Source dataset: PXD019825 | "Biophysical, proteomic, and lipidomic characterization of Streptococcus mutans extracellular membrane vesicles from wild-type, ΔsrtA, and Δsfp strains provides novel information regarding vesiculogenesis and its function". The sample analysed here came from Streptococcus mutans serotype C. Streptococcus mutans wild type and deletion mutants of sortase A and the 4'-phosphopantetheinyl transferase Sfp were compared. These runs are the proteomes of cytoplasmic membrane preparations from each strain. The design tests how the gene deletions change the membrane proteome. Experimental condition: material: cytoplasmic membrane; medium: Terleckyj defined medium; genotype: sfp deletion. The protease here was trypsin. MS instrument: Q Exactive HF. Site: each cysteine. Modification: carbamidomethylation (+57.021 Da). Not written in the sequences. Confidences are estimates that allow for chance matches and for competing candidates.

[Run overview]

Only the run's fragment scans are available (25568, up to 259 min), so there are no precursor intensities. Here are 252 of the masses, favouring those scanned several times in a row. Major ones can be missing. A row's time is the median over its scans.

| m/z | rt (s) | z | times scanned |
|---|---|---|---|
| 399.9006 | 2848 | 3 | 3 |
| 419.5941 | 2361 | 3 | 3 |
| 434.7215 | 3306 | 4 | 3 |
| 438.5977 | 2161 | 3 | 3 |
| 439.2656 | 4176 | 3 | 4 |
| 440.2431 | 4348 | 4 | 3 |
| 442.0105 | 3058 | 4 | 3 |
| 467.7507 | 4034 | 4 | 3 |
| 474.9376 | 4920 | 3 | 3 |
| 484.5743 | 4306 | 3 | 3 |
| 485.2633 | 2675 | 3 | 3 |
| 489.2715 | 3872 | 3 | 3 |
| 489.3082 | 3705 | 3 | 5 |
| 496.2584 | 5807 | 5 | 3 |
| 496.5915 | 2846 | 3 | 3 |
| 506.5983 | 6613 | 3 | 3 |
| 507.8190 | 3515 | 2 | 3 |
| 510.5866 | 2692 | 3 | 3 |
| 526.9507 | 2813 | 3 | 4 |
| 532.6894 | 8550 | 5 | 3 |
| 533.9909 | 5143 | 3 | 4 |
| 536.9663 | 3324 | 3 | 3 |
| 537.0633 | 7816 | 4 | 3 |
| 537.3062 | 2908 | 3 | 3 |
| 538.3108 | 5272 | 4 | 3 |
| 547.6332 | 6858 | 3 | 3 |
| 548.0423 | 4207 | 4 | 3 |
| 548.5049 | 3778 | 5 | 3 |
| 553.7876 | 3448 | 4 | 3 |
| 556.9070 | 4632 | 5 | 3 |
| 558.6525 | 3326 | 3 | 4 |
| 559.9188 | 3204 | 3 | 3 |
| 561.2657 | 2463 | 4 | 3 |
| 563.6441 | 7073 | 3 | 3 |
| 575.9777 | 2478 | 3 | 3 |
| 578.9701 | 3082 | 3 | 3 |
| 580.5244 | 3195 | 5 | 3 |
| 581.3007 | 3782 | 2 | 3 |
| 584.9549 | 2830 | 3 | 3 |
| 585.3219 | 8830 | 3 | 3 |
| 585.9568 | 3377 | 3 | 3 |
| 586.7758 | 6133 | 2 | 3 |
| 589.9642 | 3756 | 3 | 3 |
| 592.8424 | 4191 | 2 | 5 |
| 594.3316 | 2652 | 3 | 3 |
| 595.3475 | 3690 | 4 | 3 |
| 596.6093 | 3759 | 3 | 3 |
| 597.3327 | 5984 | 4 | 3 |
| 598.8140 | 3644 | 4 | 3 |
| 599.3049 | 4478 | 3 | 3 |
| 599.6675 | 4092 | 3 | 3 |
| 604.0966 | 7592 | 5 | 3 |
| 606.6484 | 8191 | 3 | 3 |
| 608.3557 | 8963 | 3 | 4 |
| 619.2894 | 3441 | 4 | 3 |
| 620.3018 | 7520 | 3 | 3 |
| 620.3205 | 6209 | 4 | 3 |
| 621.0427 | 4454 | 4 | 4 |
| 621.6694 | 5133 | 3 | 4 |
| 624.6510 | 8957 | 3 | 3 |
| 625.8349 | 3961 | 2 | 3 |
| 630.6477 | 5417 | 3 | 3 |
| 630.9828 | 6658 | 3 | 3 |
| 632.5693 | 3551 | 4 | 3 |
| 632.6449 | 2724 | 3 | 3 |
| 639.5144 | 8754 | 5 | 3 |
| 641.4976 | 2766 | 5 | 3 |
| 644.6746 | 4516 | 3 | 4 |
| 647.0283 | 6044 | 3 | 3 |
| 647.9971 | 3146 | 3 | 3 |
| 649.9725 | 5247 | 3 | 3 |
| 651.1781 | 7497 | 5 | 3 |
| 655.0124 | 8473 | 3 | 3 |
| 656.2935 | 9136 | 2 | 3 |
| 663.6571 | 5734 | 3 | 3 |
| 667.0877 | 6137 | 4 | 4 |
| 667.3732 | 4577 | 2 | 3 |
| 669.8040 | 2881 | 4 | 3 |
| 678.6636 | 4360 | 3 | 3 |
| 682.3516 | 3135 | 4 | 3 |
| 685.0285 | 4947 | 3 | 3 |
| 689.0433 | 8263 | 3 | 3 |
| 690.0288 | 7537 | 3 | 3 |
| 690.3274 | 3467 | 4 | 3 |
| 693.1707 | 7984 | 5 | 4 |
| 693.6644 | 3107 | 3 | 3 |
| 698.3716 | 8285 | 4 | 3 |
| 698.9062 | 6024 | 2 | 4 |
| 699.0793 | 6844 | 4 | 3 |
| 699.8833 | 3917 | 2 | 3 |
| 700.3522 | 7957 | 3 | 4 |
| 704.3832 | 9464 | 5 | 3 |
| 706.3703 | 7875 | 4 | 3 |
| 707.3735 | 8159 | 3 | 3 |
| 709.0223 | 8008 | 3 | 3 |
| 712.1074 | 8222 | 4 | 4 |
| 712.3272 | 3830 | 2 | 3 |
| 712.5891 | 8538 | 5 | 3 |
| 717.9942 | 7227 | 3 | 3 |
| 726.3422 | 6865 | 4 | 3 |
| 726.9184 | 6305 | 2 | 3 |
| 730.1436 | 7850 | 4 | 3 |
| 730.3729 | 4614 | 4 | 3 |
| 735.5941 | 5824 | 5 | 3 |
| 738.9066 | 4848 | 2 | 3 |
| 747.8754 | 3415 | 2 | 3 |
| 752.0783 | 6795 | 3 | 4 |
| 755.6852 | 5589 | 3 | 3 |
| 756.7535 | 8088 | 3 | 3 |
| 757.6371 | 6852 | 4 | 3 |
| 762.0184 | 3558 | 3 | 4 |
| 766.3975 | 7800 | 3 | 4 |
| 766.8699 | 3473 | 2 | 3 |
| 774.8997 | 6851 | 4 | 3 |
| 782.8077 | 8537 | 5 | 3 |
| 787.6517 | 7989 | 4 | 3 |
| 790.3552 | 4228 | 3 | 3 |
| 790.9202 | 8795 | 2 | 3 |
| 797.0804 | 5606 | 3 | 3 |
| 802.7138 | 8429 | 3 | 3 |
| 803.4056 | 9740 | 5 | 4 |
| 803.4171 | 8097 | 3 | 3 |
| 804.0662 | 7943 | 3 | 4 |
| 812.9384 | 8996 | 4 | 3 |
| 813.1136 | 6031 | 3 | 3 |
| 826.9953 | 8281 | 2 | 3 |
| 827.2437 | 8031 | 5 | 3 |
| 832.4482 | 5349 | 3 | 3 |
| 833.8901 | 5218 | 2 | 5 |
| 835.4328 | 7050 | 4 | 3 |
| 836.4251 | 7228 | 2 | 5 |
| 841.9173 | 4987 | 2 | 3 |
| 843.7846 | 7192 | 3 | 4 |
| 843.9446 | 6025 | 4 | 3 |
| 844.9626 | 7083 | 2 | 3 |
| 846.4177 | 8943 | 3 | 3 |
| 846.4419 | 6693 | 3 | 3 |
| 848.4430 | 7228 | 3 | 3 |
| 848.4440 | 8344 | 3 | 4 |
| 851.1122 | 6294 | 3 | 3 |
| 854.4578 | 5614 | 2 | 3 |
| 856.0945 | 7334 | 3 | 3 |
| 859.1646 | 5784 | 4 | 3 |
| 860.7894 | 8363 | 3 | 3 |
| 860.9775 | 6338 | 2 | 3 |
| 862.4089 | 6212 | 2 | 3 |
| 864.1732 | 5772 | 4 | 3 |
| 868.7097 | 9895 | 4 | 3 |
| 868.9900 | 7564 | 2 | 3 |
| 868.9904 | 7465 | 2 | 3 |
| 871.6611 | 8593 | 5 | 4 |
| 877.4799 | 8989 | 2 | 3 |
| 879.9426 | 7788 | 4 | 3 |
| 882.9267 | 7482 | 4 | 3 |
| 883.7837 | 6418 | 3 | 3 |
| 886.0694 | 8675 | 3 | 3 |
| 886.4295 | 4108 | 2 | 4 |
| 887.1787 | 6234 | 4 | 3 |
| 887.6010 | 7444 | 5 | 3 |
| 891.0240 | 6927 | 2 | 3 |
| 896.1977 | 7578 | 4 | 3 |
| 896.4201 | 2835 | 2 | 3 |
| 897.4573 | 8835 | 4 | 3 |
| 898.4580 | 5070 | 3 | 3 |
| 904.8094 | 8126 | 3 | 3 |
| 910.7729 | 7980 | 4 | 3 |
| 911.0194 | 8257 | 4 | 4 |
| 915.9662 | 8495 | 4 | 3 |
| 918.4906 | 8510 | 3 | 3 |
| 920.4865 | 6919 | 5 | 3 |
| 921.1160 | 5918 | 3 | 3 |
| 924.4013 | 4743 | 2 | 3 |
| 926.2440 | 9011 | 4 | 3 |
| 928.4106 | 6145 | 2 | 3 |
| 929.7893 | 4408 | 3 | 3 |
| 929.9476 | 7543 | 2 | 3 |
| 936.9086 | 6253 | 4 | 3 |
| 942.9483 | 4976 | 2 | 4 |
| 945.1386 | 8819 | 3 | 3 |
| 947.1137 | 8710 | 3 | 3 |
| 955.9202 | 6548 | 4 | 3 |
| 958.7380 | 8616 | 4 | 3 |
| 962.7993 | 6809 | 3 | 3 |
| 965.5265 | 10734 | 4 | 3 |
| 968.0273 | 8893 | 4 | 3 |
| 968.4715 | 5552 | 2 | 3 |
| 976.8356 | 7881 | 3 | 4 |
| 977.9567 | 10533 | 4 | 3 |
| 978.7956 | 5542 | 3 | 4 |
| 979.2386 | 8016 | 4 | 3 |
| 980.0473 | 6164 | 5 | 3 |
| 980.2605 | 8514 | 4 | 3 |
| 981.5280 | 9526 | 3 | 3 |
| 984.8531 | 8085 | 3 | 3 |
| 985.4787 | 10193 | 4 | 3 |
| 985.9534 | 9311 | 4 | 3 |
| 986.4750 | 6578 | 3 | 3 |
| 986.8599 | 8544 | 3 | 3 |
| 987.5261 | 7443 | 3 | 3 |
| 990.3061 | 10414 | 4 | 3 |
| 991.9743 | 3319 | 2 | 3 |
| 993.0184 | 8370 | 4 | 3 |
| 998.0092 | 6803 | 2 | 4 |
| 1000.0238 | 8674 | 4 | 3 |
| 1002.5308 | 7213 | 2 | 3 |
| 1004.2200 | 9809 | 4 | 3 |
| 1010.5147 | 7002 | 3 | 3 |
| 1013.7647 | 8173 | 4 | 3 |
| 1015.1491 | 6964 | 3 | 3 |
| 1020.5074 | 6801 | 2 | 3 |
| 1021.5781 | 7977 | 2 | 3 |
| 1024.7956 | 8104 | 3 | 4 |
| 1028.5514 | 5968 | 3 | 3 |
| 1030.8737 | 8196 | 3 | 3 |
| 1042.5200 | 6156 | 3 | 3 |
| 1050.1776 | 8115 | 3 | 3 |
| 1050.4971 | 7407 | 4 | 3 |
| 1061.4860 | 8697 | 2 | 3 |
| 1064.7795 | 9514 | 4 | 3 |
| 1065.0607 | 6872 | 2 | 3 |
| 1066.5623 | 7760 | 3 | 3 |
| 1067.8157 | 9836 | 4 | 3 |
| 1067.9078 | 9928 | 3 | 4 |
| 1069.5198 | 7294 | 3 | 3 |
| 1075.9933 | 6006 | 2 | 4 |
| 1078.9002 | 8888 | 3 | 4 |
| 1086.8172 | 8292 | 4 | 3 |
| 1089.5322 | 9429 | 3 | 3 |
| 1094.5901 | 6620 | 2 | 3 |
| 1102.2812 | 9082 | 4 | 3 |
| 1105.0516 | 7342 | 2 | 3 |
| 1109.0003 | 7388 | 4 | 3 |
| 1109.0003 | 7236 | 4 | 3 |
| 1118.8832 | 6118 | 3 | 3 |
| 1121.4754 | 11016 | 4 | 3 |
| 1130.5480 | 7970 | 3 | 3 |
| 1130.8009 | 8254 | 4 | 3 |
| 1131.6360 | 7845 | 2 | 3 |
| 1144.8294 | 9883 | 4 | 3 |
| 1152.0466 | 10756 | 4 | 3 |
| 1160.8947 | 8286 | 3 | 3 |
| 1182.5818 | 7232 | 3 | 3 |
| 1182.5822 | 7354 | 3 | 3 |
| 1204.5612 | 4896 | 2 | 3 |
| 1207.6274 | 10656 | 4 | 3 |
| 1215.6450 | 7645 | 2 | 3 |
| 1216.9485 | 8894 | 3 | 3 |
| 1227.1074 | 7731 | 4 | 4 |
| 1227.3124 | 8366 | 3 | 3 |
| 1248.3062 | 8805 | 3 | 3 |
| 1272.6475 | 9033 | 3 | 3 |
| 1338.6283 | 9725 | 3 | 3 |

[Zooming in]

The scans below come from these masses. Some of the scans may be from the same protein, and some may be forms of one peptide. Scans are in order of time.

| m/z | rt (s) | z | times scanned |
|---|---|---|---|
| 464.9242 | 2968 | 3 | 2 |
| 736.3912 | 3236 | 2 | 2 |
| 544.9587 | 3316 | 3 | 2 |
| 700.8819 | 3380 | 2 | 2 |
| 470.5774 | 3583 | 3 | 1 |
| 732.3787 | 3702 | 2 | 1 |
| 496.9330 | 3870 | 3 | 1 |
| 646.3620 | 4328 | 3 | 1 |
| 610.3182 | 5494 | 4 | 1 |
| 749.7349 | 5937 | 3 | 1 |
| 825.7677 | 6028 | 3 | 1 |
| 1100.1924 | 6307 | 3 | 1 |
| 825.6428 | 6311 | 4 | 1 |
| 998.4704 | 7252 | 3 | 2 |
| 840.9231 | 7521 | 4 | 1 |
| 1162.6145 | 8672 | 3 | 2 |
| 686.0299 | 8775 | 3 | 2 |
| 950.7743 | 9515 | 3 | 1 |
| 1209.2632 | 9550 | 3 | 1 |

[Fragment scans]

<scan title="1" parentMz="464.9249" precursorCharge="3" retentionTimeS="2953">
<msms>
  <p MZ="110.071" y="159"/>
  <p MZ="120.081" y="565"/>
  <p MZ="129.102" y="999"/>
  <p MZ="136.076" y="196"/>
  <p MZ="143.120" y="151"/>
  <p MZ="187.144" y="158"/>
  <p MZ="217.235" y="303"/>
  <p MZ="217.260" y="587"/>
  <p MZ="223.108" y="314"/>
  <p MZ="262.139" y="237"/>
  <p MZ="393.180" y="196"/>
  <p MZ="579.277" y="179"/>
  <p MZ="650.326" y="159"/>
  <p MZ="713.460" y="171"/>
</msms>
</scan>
Fragment ions: y1-H2O = 129.10 | immonium F = 120.08 | y2 = 262.14 | y3 = 393.18 | y5 = 579.28 | y6 = 650.33
Plausible peptides:
- IKFIGPSASVMDK [0.90]

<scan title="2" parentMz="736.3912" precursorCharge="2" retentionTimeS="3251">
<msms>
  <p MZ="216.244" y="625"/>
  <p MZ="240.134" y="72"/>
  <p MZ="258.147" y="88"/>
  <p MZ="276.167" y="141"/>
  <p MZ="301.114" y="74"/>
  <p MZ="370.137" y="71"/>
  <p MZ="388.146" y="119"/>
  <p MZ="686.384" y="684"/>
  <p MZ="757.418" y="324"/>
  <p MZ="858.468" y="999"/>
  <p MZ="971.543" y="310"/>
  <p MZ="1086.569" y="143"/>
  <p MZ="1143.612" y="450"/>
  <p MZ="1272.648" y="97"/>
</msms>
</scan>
Fragment ions: y8 = 858.47 | y6 = 686.38 | y11 = 1143.61 | y7 = 757.42 | y9 = 971.54 | y10 = 1086.57 | y2 = 276.17 | b3 = 258.15 | int(GAGD) = 301.11 | b3-H2O = 240.13
Plausible peptides:
- ISGAGDITAPIAETR [0.99]

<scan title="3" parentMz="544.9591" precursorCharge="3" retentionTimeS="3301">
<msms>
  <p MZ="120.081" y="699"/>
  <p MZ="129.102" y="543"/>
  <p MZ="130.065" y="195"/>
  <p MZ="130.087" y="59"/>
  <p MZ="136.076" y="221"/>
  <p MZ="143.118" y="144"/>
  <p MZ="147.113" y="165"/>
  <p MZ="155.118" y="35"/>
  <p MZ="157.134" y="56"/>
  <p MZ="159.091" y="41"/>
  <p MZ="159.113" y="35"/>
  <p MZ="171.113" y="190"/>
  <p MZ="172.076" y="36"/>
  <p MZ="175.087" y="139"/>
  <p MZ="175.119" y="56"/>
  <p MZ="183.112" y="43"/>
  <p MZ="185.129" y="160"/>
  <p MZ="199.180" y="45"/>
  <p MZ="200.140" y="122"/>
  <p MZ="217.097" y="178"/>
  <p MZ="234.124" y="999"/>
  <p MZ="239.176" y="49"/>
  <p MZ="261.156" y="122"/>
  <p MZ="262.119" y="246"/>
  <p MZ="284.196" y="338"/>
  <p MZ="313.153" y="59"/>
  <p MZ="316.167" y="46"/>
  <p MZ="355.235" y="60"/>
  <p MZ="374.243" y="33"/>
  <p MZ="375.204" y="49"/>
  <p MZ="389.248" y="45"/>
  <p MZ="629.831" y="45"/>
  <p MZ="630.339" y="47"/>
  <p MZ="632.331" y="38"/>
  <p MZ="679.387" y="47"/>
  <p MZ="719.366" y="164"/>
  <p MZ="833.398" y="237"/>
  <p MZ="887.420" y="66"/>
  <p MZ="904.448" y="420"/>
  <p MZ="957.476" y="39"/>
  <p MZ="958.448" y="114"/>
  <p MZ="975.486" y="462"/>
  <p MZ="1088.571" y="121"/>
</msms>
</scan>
Fragment ions: a2 = 234.12 | immonium F = 120.08 | y1-H2O = 129.10 | y9 = 975.49 | y8 = 904.45 | int(IGL) = 284.20 | b2 = 262.12 | y7 = 833.40 | int(IG) = 171.11 | y1 = 147.11 | y6 = 719.37 | int(LA) = 185.13 | int(IG-CO) = 143.12 | y10 = 1088.57 | y9-NH3 = 958.45 | y8-NH3 = 887.42 | int(GLLA) = 355.24 | y1-NH3 = 130.09 | int(LA-CO) = 157.13 | b3 = 375.20 | y12++ M+1 = 630.34 | y3 = 389.25 | y12++ = 629.83 | y9-H2O = 957.48 | y5 = 632.33
Plausible peptides:
- NFIGLLAANSNENKK [0.99]

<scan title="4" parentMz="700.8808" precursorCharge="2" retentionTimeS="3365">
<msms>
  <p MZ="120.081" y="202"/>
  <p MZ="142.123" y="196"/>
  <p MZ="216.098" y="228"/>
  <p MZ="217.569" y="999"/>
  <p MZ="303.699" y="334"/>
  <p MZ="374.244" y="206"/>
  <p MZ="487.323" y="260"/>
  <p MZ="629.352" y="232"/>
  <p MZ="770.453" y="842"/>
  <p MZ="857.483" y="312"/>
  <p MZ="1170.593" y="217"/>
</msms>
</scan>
Fragment ions: y7 = 770.45 | y8 = 857.48 | y5 = 487.32 | int(TN) = 216.10 | y4 = 374.24
Plausible peptides:
- ITNTNSPWLAGVK [0.90]

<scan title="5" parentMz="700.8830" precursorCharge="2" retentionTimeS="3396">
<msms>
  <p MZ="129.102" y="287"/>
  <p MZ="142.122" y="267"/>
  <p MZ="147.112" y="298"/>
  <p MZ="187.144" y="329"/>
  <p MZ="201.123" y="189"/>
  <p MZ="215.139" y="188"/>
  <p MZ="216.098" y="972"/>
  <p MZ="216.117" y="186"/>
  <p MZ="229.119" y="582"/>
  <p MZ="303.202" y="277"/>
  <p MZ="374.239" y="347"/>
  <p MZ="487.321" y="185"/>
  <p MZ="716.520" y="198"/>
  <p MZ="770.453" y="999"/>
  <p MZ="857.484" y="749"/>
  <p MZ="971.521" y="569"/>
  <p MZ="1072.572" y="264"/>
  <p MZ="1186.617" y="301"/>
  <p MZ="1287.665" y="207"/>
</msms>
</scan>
The same precursor as scan 4. Recurring here: scan 4's y4, y5, y7 and y8.
Fragment ions: y7 = 770.45 | int(TN) = 216.10 | y8 = 857.48 | y9 = 971.52 | y4 = 374.24 | a2 = 187.14 | y11 = 1186.62 | y1 = 147.11 | y1-H2O = 129.10 | y3 = 303.20 | y10 = 1072.57 | y12 = 1287.67 | b2 = 215.14 | y5 = 487.32
Plausible peptides:
- ITNTNSPWLAGVK [0.99]

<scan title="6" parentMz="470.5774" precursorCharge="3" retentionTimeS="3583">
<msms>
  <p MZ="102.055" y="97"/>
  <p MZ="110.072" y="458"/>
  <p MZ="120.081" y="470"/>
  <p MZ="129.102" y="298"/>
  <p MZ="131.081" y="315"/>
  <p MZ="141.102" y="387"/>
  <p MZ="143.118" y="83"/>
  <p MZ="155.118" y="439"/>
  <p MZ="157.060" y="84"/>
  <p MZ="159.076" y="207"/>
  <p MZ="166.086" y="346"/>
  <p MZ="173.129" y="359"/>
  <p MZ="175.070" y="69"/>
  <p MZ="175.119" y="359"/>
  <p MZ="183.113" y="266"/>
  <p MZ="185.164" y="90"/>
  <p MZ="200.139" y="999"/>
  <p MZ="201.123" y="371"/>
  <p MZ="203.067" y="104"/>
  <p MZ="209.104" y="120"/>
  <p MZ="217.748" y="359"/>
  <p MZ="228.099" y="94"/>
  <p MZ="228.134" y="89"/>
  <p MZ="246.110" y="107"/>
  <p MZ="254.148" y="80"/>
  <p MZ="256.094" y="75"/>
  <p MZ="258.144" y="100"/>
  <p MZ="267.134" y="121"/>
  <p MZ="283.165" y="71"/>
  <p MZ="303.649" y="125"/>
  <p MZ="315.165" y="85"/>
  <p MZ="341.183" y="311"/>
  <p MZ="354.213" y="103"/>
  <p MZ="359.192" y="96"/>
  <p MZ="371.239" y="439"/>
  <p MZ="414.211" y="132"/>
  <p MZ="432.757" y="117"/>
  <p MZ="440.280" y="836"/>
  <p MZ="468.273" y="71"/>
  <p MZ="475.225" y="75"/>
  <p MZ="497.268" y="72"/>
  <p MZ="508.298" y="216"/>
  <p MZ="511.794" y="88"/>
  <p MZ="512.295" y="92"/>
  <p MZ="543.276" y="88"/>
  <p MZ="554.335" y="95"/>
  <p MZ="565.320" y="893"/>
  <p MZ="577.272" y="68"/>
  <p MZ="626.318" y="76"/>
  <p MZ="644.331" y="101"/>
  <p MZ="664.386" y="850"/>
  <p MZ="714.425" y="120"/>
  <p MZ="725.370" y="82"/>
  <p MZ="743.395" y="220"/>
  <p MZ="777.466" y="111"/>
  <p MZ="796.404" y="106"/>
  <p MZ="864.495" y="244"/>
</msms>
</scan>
Fragment ions: immonium H = 110.07 | y1 = 175.12 | a2 = 131.08 | y7 = 864.50 | b2 = 159.08 | y7++ = 432.76 | b3 = 246.11 | b3-H2O = 228.10 | y10++ = 626.32
Plausible peptides:
- ASSYHYKDLIGR [0.90]
Further peaks fit a co-eluting peptide: AKDIDTVISASIVGHPVR (4+), giving b2 = 200.14 | b3 = 315.17 | y3 = 371.24 | y4 = 508.30 | b5 = 543.28 | y5 = 565.32 | y6 = 664.39 | b7 = 743.40

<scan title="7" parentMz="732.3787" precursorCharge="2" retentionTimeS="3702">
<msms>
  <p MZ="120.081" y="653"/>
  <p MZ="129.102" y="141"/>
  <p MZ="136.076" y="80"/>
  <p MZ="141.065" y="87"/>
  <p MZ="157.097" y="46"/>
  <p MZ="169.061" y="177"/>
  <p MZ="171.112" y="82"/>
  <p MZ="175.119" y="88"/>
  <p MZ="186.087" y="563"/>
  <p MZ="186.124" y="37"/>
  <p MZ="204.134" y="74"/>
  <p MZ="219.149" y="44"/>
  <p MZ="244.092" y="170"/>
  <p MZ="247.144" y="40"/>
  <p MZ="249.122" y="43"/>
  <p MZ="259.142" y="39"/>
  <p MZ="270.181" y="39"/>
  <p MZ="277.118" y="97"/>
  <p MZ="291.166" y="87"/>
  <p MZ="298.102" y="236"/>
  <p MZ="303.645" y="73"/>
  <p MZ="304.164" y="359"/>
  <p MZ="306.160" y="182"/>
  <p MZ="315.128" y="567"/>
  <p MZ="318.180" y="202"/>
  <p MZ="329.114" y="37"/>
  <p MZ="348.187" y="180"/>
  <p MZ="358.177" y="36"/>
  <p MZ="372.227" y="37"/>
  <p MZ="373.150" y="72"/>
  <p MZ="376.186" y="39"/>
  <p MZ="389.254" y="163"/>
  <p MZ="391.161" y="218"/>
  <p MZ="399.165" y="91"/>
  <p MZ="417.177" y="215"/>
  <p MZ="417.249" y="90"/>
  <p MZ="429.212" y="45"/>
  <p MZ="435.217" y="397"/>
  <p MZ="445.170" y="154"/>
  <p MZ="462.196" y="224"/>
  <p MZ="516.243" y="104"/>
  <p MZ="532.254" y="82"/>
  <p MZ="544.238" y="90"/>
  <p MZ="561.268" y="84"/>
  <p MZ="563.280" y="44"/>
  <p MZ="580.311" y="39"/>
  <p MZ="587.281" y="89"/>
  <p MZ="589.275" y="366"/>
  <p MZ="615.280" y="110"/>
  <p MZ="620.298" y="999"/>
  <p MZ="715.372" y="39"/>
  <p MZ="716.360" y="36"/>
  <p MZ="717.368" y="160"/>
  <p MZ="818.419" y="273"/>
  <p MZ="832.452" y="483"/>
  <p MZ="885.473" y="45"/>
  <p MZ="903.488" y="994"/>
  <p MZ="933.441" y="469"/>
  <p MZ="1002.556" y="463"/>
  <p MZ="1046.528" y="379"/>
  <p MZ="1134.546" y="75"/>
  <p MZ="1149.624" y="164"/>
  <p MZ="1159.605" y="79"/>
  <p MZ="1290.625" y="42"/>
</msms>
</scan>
Fragment ions: y7 = 620.30 | y10 = 903.49 | immonium F = 120.08 | b3 = 315.13 | b2 = 186.09 | y9 = 832.45 | y11 = 1002.56 | y5 = 435.22 | b3-NH3 = 298.10 | b4 = 462.20 | int(NEF) = 391.16 | int(FVA) = 318.18 | y4 = 348.19 | b2-NH3 = 169.06 | int(NE) = 244.09 | y12 = 1149.62 | b4-NH3 = 445.17 | y1-H2O = 129.10 | b6-NH3 = 615.28 | int(EF) = 277.12 | b5-NH3 = 544.24 | y3 = 291.17 | b5 = 561.27 | int(VA) = 171.11 | y2 = 204.13 | int(NEF-H2O) = 373.15 | y10-H2O = 885.47 | int(FV-CO) = 219.15 | y6 = 563.28 | int(EF-CO) = 249.12 | int(FV) = 247.14 | int(VAV) = 270.18 | int(EFV) = 376.19 | y8-H2O = 715.37 | y2-H2O = 186.12 | y8-NH3 = 716.36 | int(EFV-H2O) = 358.18
Plausible peptides:
- ANEFVAVLGQSGSGK [0.99]
Further peaks fit a co-eluting peptide: VGFLLDTKGPEMR (2+), giving b2 = 157.10 | y1 = 175.12 | b3 = 304.16 | y2 = 306.16 | b4 = 417.25 | y4 = 532.25 | y5 = 589.28 | y6 = 717.37 | y7 = 818.42 | y8 = 933.44 | y9 = 1046.53 | y10 = 1159.61

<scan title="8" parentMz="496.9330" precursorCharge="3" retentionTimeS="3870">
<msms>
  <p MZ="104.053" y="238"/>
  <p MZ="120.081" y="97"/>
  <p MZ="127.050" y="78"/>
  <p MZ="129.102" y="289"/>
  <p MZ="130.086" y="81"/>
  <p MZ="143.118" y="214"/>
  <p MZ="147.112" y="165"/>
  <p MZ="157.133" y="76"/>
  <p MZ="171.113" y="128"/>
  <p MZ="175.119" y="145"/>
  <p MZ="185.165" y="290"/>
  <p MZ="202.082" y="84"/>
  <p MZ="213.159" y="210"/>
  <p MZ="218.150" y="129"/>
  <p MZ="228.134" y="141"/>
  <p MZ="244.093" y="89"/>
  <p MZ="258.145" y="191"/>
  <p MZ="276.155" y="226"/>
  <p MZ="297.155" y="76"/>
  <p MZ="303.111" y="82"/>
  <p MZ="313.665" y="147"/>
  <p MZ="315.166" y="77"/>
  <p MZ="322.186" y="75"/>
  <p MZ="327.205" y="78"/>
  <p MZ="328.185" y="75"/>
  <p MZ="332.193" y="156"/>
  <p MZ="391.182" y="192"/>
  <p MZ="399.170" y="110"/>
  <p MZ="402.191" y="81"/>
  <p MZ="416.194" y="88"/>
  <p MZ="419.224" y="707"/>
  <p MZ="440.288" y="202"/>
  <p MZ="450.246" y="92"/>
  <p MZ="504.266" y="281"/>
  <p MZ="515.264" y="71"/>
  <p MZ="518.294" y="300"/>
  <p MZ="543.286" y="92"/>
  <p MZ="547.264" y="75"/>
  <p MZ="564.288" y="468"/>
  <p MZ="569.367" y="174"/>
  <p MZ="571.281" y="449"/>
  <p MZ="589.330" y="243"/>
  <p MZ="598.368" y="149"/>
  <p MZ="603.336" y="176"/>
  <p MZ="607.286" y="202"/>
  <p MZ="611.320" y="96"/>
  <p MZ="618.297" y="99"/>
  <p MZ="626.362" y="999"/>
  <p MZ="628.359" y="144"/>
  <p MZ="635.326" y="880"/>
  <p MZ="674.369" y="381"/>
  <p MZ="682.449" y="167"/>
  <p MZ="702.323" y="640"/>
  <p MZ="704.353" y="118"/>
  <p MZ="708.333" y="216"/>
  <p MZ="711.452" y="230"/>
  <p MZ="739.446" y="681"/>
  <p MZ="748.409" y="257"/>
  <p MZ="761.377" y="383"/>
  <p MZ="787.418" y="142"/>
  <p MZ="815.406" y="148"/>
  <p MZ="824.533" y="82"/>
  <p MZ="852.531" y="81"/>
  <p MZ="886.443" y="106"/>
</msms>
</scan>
Fragment ions: b6 = 702.32 | b5 = 571.28 | y6 = 674.37 | y1-H2O = 129.10 | y4 = 504.27 | immonium M = 104.05 | y2 = 276.16 | a2 = 143.12 | y3 = 391.18 | y2-H2O = 258.15 | y5 = 603.34 | y1 = 147.11 | b7 = 815.41 | b2 = 171.11 | b8 = 886.44 | a5 = 543.29 | y1-NH3 = 130.09 | int(VLD) = 328.19 | y9-H2O++ = 515.26
Plausible peptides:
- AVRDEMIAVLDEK [0.90]
Further peaks fit a co-eluting peptide: IRAVGELLANQFR (3+), giving y1 = 175.12 | y2 = 322.19 | y3 = 450.25 | y4 = 564.29 | b6 = 626.36 | y5 = 635.33 | b7 = 739.45 | y6 = 748.41 | b8 = 852.53

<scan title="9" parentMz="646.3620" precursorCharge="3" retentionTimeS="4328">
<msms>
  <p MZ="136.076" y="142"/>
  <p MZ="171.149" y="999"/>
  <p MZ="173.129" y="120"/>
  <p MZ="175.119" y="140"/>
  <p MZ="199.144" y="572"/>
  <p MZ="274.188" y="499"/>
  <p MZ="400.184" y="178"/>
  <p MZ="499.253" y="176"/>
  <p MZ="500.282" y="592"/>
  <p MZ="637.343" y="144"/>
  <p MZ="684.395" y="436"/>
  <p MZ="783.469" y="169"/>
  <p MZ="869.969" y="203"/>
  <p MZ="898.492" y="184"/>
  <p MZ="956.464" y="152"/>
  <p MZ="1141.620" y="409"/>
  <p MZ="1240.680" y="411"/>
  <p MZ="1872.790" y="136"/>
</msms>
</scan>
Fragment ions: a2 = 171.15 | y4 = 500.28 | b2 = 199.14 | y2 = 274.19 | y6 = 684.40 | y11 = 1240.68 | y10 = 1141.62 | y16++ = 869.97 | y8 = 898.49 | int(VDAN) = 400.18 | y7 = 783.47 | y1 = 175.12
Plausible peptides:
- VVVDANVVDKDVALPEVR [0.99]

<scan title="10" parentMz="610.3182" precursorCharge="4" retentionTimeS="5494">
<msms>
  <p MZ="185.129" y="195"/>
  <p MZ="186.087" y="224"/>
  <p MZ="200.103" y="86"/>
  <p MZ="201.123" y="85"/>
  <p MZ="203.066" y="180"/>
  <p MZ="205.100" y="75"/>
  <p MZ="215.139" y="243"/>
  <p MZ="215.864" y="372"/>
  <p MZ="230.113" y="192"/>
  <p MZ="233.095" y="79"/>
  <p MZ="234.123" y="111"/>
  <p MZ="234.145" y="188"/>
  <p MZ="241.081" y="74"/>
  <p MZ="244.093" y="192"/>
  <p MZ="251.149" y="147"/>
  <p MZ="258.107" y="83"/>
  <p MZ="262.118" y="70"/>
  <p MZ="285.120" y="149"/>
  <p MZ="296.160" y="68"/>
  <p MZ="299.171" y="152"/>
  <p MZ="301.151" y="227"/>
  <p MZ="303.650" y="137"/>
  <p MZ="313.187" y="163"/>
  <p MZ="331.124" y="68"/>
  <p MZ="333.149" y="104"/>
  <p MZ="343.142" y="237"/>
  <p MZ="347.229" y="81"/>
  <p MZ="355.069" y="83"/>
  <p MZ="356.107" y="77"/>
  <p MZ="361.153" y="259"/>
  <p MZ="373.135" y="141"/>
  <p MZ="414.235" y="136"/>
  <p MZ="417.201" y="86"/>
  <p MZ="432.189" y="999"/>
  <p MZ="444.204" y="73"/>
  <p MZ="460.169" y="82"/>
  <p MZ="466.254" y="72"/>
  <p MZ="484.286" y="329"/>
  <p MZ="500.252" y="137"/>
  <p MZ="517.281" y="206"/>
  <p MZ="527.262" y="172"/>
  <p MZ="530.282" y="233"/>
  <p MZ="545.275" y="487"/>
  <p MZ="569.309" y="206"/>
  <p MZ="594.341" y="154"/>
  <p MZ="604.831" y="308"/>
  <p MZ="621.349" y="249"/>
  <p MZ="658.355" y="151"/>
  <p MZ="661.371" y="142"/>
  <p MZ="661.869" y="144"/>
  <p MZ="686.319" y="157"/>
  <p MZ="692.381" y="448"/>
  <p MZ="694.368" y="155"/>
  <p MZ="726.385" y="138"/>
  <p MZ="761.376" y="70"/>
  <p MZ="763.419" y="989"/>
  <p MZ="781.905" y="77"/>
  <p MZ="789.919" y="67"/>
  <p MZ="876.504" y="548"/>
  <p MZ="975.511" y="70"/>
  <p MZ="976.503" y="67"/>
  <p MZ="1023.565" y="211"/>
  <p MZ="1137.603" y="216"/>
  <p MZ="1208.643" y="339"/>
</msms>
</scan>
Fragment ions: b4 = 432.19 | y7 = 763.42 | y8 = 876.50 | b5 = 545.28 | y6 = 692.38 | y11 = 1208.64 | y4 = 484.29 | y11++ = 604.83 | b3 = 361.15 | y5 = 621.35 | b3-H2O = 343.14 | int(TQA) = 301.15 | int(AN) = 186.09 | y10 = 1137.60 | y9 = 1023.57 | a5 = 517.28 | y10++ = 569.31 | int(AI) = 185.13 | int(TQ) = 230.11 | int(DQ) = 244.09 | y2 = 234.15 | int(SD) = 203.07 | b5-H2O = 527.26 | int(QAI) = 313.19 | int(IAN) = 299.17 | b6 = 658.36 | int(HL) = 251.15 | y12++ M+1 = 661.87 | y12++ = 661.37 | int(DQE) = 373.14 | int(TQAI) = 414.24 | int(NF-CO) = 234.12 | int(AAHH) = 417.20 | int(QA) = 200.10 | int(LS) = 201.12 | int(QE) = 258.11 | int(SDQE) = 460.17 | y3 = 347.23 | b2 = 233.10 | a2 = 205.10 | int(LSDQ) = 444.20 | int(NF) = 262.12 | int(SDQ) = 331.12 | y14++ = 789.92
Plausible peptides:
- MTQAILSDQEIANFIAAHHLSK [0.99]

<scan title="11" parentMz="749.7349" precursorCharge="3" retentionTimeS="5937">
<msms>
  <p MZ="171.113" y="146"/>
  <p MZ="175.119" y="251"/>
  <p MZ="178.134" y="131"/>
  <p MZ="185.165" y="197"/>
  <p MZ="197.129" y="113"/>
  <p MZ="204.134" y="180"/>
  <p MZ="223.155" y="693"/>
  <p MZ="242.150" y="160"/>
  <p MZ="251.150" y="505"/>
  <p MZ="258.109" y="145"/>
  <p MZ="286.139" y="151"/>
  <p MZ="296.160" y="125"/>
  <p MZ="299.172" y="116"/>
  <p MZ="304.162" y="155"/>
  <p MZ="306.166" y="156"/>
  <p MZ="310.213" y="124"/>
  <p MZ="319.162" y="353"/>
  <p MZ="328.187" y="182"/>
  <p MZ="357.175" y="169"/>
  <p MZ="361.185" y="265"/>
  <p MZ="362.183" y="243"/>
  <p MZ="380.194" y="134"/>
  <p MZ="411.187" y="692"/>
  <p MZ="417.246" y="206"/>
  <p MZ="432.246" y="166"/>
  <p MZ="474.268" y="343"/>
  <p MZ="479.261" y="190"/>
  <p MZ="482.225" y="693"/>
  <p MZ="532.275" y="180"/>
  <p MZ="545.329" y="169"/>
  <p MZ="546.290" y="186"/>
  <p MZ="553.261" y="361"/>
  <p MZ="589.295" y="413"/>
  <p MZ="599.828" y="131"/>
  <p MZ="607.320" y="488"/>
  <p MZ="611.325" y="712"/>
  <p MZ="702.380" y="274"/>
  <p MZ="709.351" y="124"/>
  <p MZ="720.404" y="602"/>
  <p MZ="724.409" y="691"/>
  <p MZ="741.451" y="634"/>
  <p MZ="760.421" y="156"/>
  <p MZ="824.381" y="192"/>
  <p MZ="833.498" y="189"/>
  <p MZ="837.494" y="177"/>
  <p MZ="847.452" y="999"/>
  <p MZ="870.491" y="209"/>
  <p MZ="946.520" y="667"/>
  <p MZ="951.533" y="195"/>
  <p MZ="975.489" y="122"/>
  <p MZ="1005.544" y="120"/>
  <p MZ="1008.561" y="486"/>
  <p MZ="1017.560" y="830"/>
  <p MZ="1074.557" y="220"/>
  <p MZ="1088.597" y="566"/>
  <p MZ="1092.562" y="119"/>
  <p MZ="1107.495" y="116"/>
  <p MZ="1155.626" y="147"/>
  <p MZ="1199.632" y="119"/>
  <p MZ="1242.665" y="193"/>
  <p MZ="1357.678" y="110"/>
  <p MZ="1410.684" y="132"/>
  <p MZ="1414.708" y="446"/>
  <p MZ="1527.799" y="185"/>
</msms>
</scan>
Fragment ions: y5 = 611.33 | a2 = 223.16 | y6 = 724.41 | b6 = 720.40 | b2 = 251.15 | b5 = 607.32 | y9 = 1008.56 | y13 = 1414.71 | y4 = 474.27 | y3 = 361.19 | y1 = 175.12 | b3-H2O = 362.18 | b10-H2O = 1074.56 | b7++ = 417.25 | y8 = 951.53 | y11 = 1242.67 | b4 = 479.26 | b7 = 833.50 | y14 = 1527.80 | y7 = 837.49 | int(EVQ) = 357.18 | int(QI) = 242.15 | y5++ = 306.17 | y2 = 304.16 | int(LGD) = 286.14 | y10 = 1155.63 | int(LG) = 171.11 | b3 = 380.19 | b13 = 1410.68 | b9 = 1005.54 | b10 = 1092.56 | y12 = 1357.68
Plausible peptides:
- HIEVQILGDSFGNIIHLGER [0.99]

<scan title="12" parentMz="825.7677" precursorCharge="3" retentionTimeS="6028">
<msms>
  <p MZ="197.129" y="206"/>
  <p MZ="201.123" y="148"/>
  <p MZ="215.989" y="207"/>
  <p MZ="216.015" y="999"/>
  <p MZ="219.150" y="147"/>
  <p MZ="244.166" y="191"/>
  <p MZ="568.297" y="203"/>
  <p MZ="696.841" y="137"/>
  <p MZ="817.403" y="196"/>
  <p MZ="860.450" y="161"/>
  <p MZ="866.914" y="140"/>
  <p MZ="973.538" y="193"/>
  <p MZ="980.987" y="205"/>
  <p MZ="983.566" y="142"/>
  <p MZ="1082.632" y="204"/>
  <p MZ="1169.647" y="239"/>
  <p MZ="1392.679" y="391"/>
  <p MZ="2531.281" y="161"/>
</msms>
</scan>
Fragment ions: none
Plausible peptides: no peptide assigned

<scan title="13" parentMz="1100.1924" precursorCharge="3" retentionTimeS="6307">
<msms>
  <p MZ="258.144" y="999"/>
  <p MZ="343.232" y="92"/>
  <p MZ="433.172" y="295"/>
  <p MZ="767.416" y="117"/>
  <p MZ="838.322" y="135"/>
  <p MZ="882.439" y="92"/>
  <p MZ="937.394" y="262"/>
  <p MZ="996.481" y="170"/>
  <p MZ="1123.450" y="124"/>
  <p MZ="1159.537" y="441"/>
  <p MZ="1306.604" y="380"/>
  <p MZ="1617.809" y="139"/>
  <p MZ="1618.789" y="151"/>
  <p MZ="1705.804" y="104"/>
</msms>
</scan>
Fragment ions: b3 = 258.14 | y10 = 1159.54 | y11 = 1306.60 | int(PYGD) = 433.17 | y9 = 996.48 | y14 = 1617.81 | y7 = 767.42 | y8 = 882.44
Plausible peptides:
- SGLLPYGDFEEVGETSPTLFYNDANQHVAK [0.60]

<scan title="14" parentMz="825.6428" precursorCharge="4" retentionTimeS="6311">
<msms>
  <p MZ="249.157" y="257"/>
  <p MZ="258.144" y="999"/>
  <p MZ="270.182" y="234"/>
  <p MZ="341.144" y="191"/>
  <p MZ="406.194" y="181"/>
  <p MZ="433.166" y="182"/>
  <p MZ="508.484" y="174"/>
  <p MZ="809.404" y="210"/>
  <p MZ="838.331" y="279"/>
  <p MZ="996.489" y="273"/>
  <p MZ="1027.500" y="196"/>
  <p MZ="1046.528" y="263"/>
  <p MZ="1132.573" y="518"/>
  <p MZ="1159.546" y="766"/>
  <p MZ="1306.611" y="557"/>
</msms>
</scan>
Fragment ions: b3 = 258.14 | y10 = 1159.55 | y11 = 1306.61 | y9 = 996.49 | y14++ = 809.40
Plausible peptides:
- SGLLPYGDFEEVGETSPTLFYNDANQHVAK via the M+1 peak [0.60]

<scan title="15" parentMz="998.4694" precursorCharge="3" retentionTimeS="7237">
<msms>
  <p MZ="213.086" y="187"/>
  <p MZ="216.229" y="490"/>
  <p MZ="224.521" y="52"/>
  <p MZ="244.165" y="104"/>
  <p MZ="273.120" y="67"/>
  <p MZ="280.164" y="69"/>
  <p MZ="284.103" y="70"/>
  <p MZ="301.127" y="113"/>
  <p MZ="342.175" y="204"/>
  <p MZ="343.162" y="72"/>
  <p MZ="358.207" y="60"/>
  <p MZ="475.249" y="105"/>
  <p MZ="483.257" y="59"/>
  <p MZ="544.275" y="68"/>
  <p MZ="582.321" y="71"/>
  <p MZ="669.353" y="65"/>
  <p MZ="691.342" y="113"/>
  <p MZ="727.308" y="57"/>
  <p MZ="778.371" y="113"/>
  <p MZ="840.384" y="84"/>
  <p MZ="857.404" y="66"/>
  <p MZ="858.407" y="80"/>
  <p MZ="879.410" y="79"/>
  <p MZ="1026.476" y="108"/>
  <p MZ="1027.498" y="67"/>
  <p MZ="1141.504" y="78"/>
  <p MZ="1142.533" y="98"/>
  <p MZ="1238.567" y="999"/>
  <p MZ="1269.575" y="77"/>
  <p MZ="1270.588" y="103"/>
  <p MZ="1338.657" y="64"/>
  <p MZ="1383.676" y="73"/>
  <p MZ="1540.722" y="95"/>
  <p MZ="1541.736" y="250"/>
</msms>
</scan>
Fragment ions: y11 = 1238.57 | int(PD) = 213.09 | y7 = 778.37 | b2 = 301.13 | y6 = 691.34 | y9 = 1026.48 | y2 = 244.17 | b8-NH3 = 840.38 | y8 = 879.41 | y10 = 1141.50 | int(LGDG) = 343.16 | int(PISANV) = 582.32 | b2-NH3 = 284.10 | y5 = 544.28 | int(SAN) = 273.12 | b8 = 857.40 | y26-NH3++ = 1338.66 | y3 = 358.21 | int(PISAN) = 483.26 | b7-NH3 = 727.31
Plausible peptides:
- WNLGDGTITESPISANVPDFTSFGENPK [0.90]

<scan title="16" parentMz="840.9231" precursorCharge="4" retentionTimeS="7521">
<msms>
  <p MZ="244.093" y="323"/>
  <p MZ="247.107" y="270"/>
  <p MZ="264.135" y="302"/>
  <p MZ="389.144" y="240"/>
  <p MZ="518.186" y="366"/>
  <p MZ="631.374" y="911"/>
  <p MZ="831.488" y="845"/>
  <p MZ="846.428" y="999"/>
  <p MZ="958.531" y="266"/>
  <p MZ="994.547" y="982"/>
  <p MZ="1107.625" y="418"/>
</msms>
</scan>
Fragment ions: b7 = 846.43 | y9 = 994.55 | y6 = 631.37 | y8 = 831.49 | y10 = 1107.63 | b4-NH3 = 518.19 | a2 = 264.14 | b3-NH3 = 389.14
Plausible peptides:
- QYNEVVLMADENNKIDDYVLYSLGIKDAK [0.60]

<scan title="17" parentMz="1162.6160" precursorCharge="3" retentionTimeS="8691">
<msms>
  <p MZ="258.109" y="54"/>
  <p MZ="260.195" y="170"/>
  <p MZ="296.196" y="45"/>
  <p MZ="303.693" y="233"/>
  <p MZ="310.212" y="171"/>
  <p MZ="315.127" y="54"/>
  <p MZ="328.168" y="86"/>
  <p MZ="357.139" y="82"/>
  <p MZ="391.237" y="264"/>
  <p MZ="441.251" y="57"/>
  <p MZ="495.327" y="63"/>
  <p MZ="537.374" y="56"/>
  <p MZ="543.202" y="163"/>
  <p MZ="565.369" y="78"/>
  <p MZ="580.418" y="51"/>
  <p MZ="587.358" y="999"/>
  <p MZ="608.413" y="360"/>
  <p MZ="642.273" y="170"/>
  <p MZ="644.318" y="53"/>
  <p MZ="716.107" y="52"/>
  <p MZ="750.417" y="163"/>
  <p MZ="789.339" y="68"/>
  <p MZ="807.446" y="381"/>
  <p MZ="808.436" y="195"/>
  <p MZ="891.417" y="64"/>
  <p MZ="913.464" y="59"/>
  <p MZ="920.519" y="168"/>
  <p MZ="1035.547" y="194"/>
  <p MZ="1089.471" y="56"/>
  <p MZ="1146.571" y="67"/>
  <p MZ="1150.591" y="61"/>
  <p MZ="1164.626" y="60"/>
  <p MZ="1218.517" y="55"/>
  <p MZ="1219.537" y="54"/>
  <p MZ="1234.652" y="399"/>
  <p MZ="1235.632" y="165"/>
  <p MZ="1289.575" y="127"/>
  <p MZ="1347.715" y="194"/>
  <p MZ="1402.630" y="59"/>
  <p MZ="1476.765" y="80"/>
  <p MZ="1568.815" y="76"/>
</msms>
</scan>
Fragment ions: y5 = 587.36 | y11 = 1234.65 | y7 = 807.45 | b6 = 608.41 | y3 = 391.24 | y9 = 1035.55 | y12 = 1347.72 | int(PVI) = 310.21 | y2 = 260.20 | y8 = 920.52 | y6 = 750.42 | int(PGSDGE) = 543.20 | int(PVM) = 328.17 | int(PGSD) = 357.14 | y13 = 1476.77 | b16 = 1568.82 | y10-NH3 = 1146.57 | b5 = 495.33 | b12 = 1150.59 | b18++ = 913.46 | int(PVML) = 441.25 | int(QE) = 258.11 | int(AQD) = 315.13 | a6 = 580.42 | b6-NH3++ = 296.20
Plausible peptides:
- AKVPVIPGSDGEVFTAQEALEIAQDIGYPVMLK [0.90]

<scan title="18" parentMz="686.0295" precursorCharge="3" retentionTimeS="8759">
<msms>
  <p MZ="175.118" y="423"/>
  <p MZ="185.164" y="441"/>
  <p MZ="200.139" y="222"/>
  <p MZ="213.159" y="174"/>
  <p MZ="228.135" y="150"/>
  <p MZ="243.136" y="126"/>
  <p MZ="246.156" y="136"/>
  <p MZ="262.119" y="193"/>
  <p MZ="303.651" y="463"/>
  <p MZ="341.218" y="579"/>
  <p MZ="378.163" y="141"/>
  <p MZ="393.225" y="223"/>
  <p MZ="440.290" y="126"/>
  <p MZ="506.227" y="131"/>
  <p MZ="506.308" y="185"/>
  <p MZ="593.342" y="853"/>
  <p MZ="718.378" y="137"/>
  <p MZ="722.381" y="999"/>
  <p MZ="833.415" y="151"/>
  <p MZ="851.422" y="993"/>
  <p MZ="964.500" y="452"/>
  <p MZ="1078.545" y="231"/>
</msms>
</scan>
Fragment ions: y6 = 722.38 | y7 = 851.42 | y5 = 593.34 | b3 = 341.22 | y8 = 964.50 | a2 = 185.16 | y1 = 175.12 | y9 = 1078.55 | y3 = 393.23 | int(VQ-CO) = 200.14 | int(FN) = 262.12 | y4 = 506.31 | b2 = 213.16 | y7-H2O = 833.42 | int(VQ) = 228.14 | int(VYD) = 378.16 | b6 = 718.38 | y2 = 246.16 | int(QVYD) = 506.23 | int(LE) = 243.14 | b4 = 440.29
Plausible peptides:
- IVQVYDIFNLEESLFAR [0.99]

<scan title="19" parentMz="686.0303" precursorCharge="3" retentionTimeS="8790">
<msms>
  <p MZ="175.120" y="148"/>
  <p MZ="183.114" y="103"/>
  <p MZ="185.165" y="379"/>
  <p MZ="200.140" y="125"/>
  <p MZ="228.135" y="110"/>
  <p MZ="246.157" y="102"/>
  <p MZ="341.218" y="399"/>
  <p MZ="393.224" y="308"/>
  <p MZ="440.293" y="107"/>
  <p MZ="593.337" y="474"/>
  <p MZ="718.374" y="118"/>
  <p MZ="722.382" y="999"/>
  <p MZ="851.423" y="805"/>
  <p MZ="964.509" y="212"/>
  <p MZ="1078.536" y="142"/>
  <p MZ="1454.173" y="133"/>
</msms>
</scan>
The same precursor as scan 18. Recurring here: that scan's y1, y2, y3, y5, y6, y7, y8 and y9.
Fragment ions: y6 = 722.38 | y7 = 851.42 | y5 = 593.34 | b3 = 341.22 | a2 = 185.17 | y3 = 393.22 | y8 = 964.51 | y1 = 175.12 | y9 = 1078.54 | int(VQ-CO) = 200.14 | b6 = 718.37 | int(VQ) = 228.14 | b4 = 440.29 | y2 = 246.16
Plausible peptides:
- IVQVYDIFNLEESLFAR [0.99]

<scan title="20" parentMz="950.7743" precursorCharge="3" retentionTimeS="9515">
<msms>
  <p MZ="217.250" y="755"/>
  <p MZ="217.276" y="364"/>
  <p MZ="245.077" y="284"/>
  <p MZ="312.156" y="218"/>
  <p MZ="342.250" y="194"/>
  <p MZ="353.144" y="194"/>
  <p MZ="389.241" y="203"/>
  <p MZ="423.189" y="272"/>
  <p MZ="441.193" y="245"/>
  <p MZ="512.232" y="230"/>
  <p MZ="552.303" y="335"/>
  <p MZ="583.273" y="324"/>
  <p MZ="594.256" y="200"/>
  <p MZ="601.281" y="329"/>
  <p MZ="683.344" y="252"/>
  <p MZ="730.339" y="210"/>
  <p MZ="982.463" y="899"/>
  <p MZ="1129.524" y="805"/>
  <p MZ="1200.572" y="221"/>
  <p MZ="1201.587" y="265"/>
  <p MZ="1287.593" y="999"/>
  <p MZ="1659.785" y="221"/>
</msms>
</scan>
Fragment ions: y12 = 1287.59 | y9 = 982.46 | y10 = 1129.52 | y4 = 552.30 | b6 = 601.28 | b6-H2O = 583.27 | b2 = 245.08 | y5 = 683.34 | b4-H2O = 441.19 | b5-H2O = 512.23 | y11 = 1200.57 | b7-H2O = 730.34 | y3 = 389.24
Plausible peptides:
- EDLTAAFESASQEALSAFGNGAMYLEK [0.90]

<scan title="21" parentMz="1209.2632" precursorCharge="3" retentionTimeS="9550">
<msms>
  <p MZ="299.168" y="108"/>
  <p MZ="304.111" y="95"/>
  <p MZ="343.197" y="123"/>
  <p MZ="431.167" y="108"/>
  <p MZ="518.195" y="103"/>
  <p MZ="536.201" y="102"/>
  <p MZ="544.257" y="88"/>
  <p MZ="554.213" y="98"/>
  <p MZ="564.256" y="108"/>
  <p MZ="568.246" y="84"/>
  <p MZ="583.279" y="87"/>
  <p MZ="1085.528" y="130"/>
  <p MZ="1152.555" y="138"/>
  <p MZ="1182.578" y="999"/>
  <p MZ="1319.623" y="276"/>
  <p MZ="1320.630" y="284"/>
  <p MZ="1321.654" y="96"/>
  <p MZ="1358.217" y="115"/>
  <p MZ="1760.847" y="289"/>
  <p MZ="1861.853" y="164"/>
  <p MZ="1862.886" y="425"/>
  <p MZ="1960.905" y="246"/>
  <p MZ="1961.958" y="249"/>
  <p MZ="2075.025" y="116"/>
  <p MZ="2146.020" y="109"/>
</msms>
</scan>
Fragment ions: y11 = 1182.58 | y17 = 1760.85 | y12 M+1 = 1320.63 | y12 = 1319.62 | y10 = 1085.53 | int(LSAA) = 343.20 | int(NMNA) = 431.17 | y5 = 564.26 | int(NAI) = 299.17 | b5-H2O = 536.20 | b5 = 554.21 | b3 = 304.11 | y11-NH3++ = 583.28
Plausible peptides:
- STDSYLNMNAILSAAIVTGAEAIHPGFGFLSENSK [0.60]

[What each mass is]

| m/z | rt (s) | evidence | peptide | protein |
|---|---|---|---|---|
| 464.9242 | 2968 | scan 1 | IKFIGPSASVMDK | accC |
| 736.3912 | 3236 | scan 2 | ISGAGDITAPIAETR | purL |
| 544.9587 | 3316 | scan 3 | NFIGLLAANSNENKK | ATP-binding cassette domain-containing protein (A0AAX1K491) |
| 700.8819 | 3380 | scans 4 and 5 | ITNTNSPWLAGVK | purL |
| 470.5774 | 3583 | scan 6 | ASSYHYKDLIGR | ATP-binding cassette domain-containing protein (A0AAX1K491) |
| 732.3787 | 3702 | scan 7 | ANEFVAVLGQSGSGK | ATP-binding cassette domain-containing protein (A0AAX1K491) |
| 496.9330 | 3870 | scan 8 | AVRDEMIAVLDEK | ABC transporter, membrane protein (Q8DW31) |
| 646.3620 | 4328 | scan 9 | VVVDANVVDKDVALPEVR | purL |
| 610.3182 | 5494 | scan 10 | MTQAILSDQEIANFIAAHHLSK | dnaI |
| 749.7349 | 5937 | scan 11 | HIEVQILGDSFGNIIHLGER | accC |
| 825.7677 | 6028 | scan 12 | unassigned | - |
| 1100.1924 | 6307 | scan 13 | SGLLPYGDFEEVGETSPTLFYNDANQHVAK (uncertain) | purL, if the peptide is right |
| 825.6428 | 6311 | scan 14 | SGLLPYGDFEEVGETSPTLFYNDANQHVAK via the M+1 peak (uncertain) | purL, if the peptide is right |
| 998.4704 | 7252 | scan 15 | WNLGDGTITESPISANVPDFTSFGENPK | ABC transporter, membrane protein (Q8DW31) |
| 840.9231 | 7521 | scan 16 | QYNEVVLMADENNKIDDYVLYSLGIKDAK (uncertain) | ATP-binding cassette domain-containing protein (A0AAX1K491), if the peptide is right |
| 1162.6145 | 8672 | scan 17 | AKVPVIPGSDGEVFTAQEALEIAQDIGYPVMLK | accC |
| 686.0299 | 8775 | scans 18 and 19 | IVQVYDIFNLEESLFAR | purL |
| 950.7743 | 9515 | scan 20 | EDLTAAFESASQEALSAFGNGAMYLEK | accC |
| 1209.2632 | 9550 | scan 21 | STDSYLNMNAILSAAIVTGAEAIHPGFGFLSENSK (uncertain) | accC, if the peptide is right |

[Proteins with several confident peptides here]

- Scans 1, 11, 17 and 20: 4 peptides of Biotin carboxylase (accC, Q8DSN9). These scans cover residues 100-112, 126-158, 175-201 and 208-227 of its 456 residues. Scan 21 may belong here too.
- Scans 2, 4, 5, 9, 18 and 19: 4 peptides of Phosphoribosylformylglycinamidine synthase, (FGAM synthase) (purL, Q8DWL5). These scans cover residues 38-54, 361-375, 611-628 and 1124-1136 of its 1241 residues. Scans 13 and 14 may belong here too.
- Scans 3, 6 and 7: 3 peptides of ATP-binding cassette domain-containing protein (IGS65_001580, A0AAX1K491). These scans cover residues 30-44, 312-326 and 488-499 of its 842 residues. Scan 16 may belong here too.
- Scans 8 and 15: 2 peptides of ABC transporter, membrane protein (SMU_248, Q8DW31). These scans cover residues 46-73 and 404-416 of its 420 residues.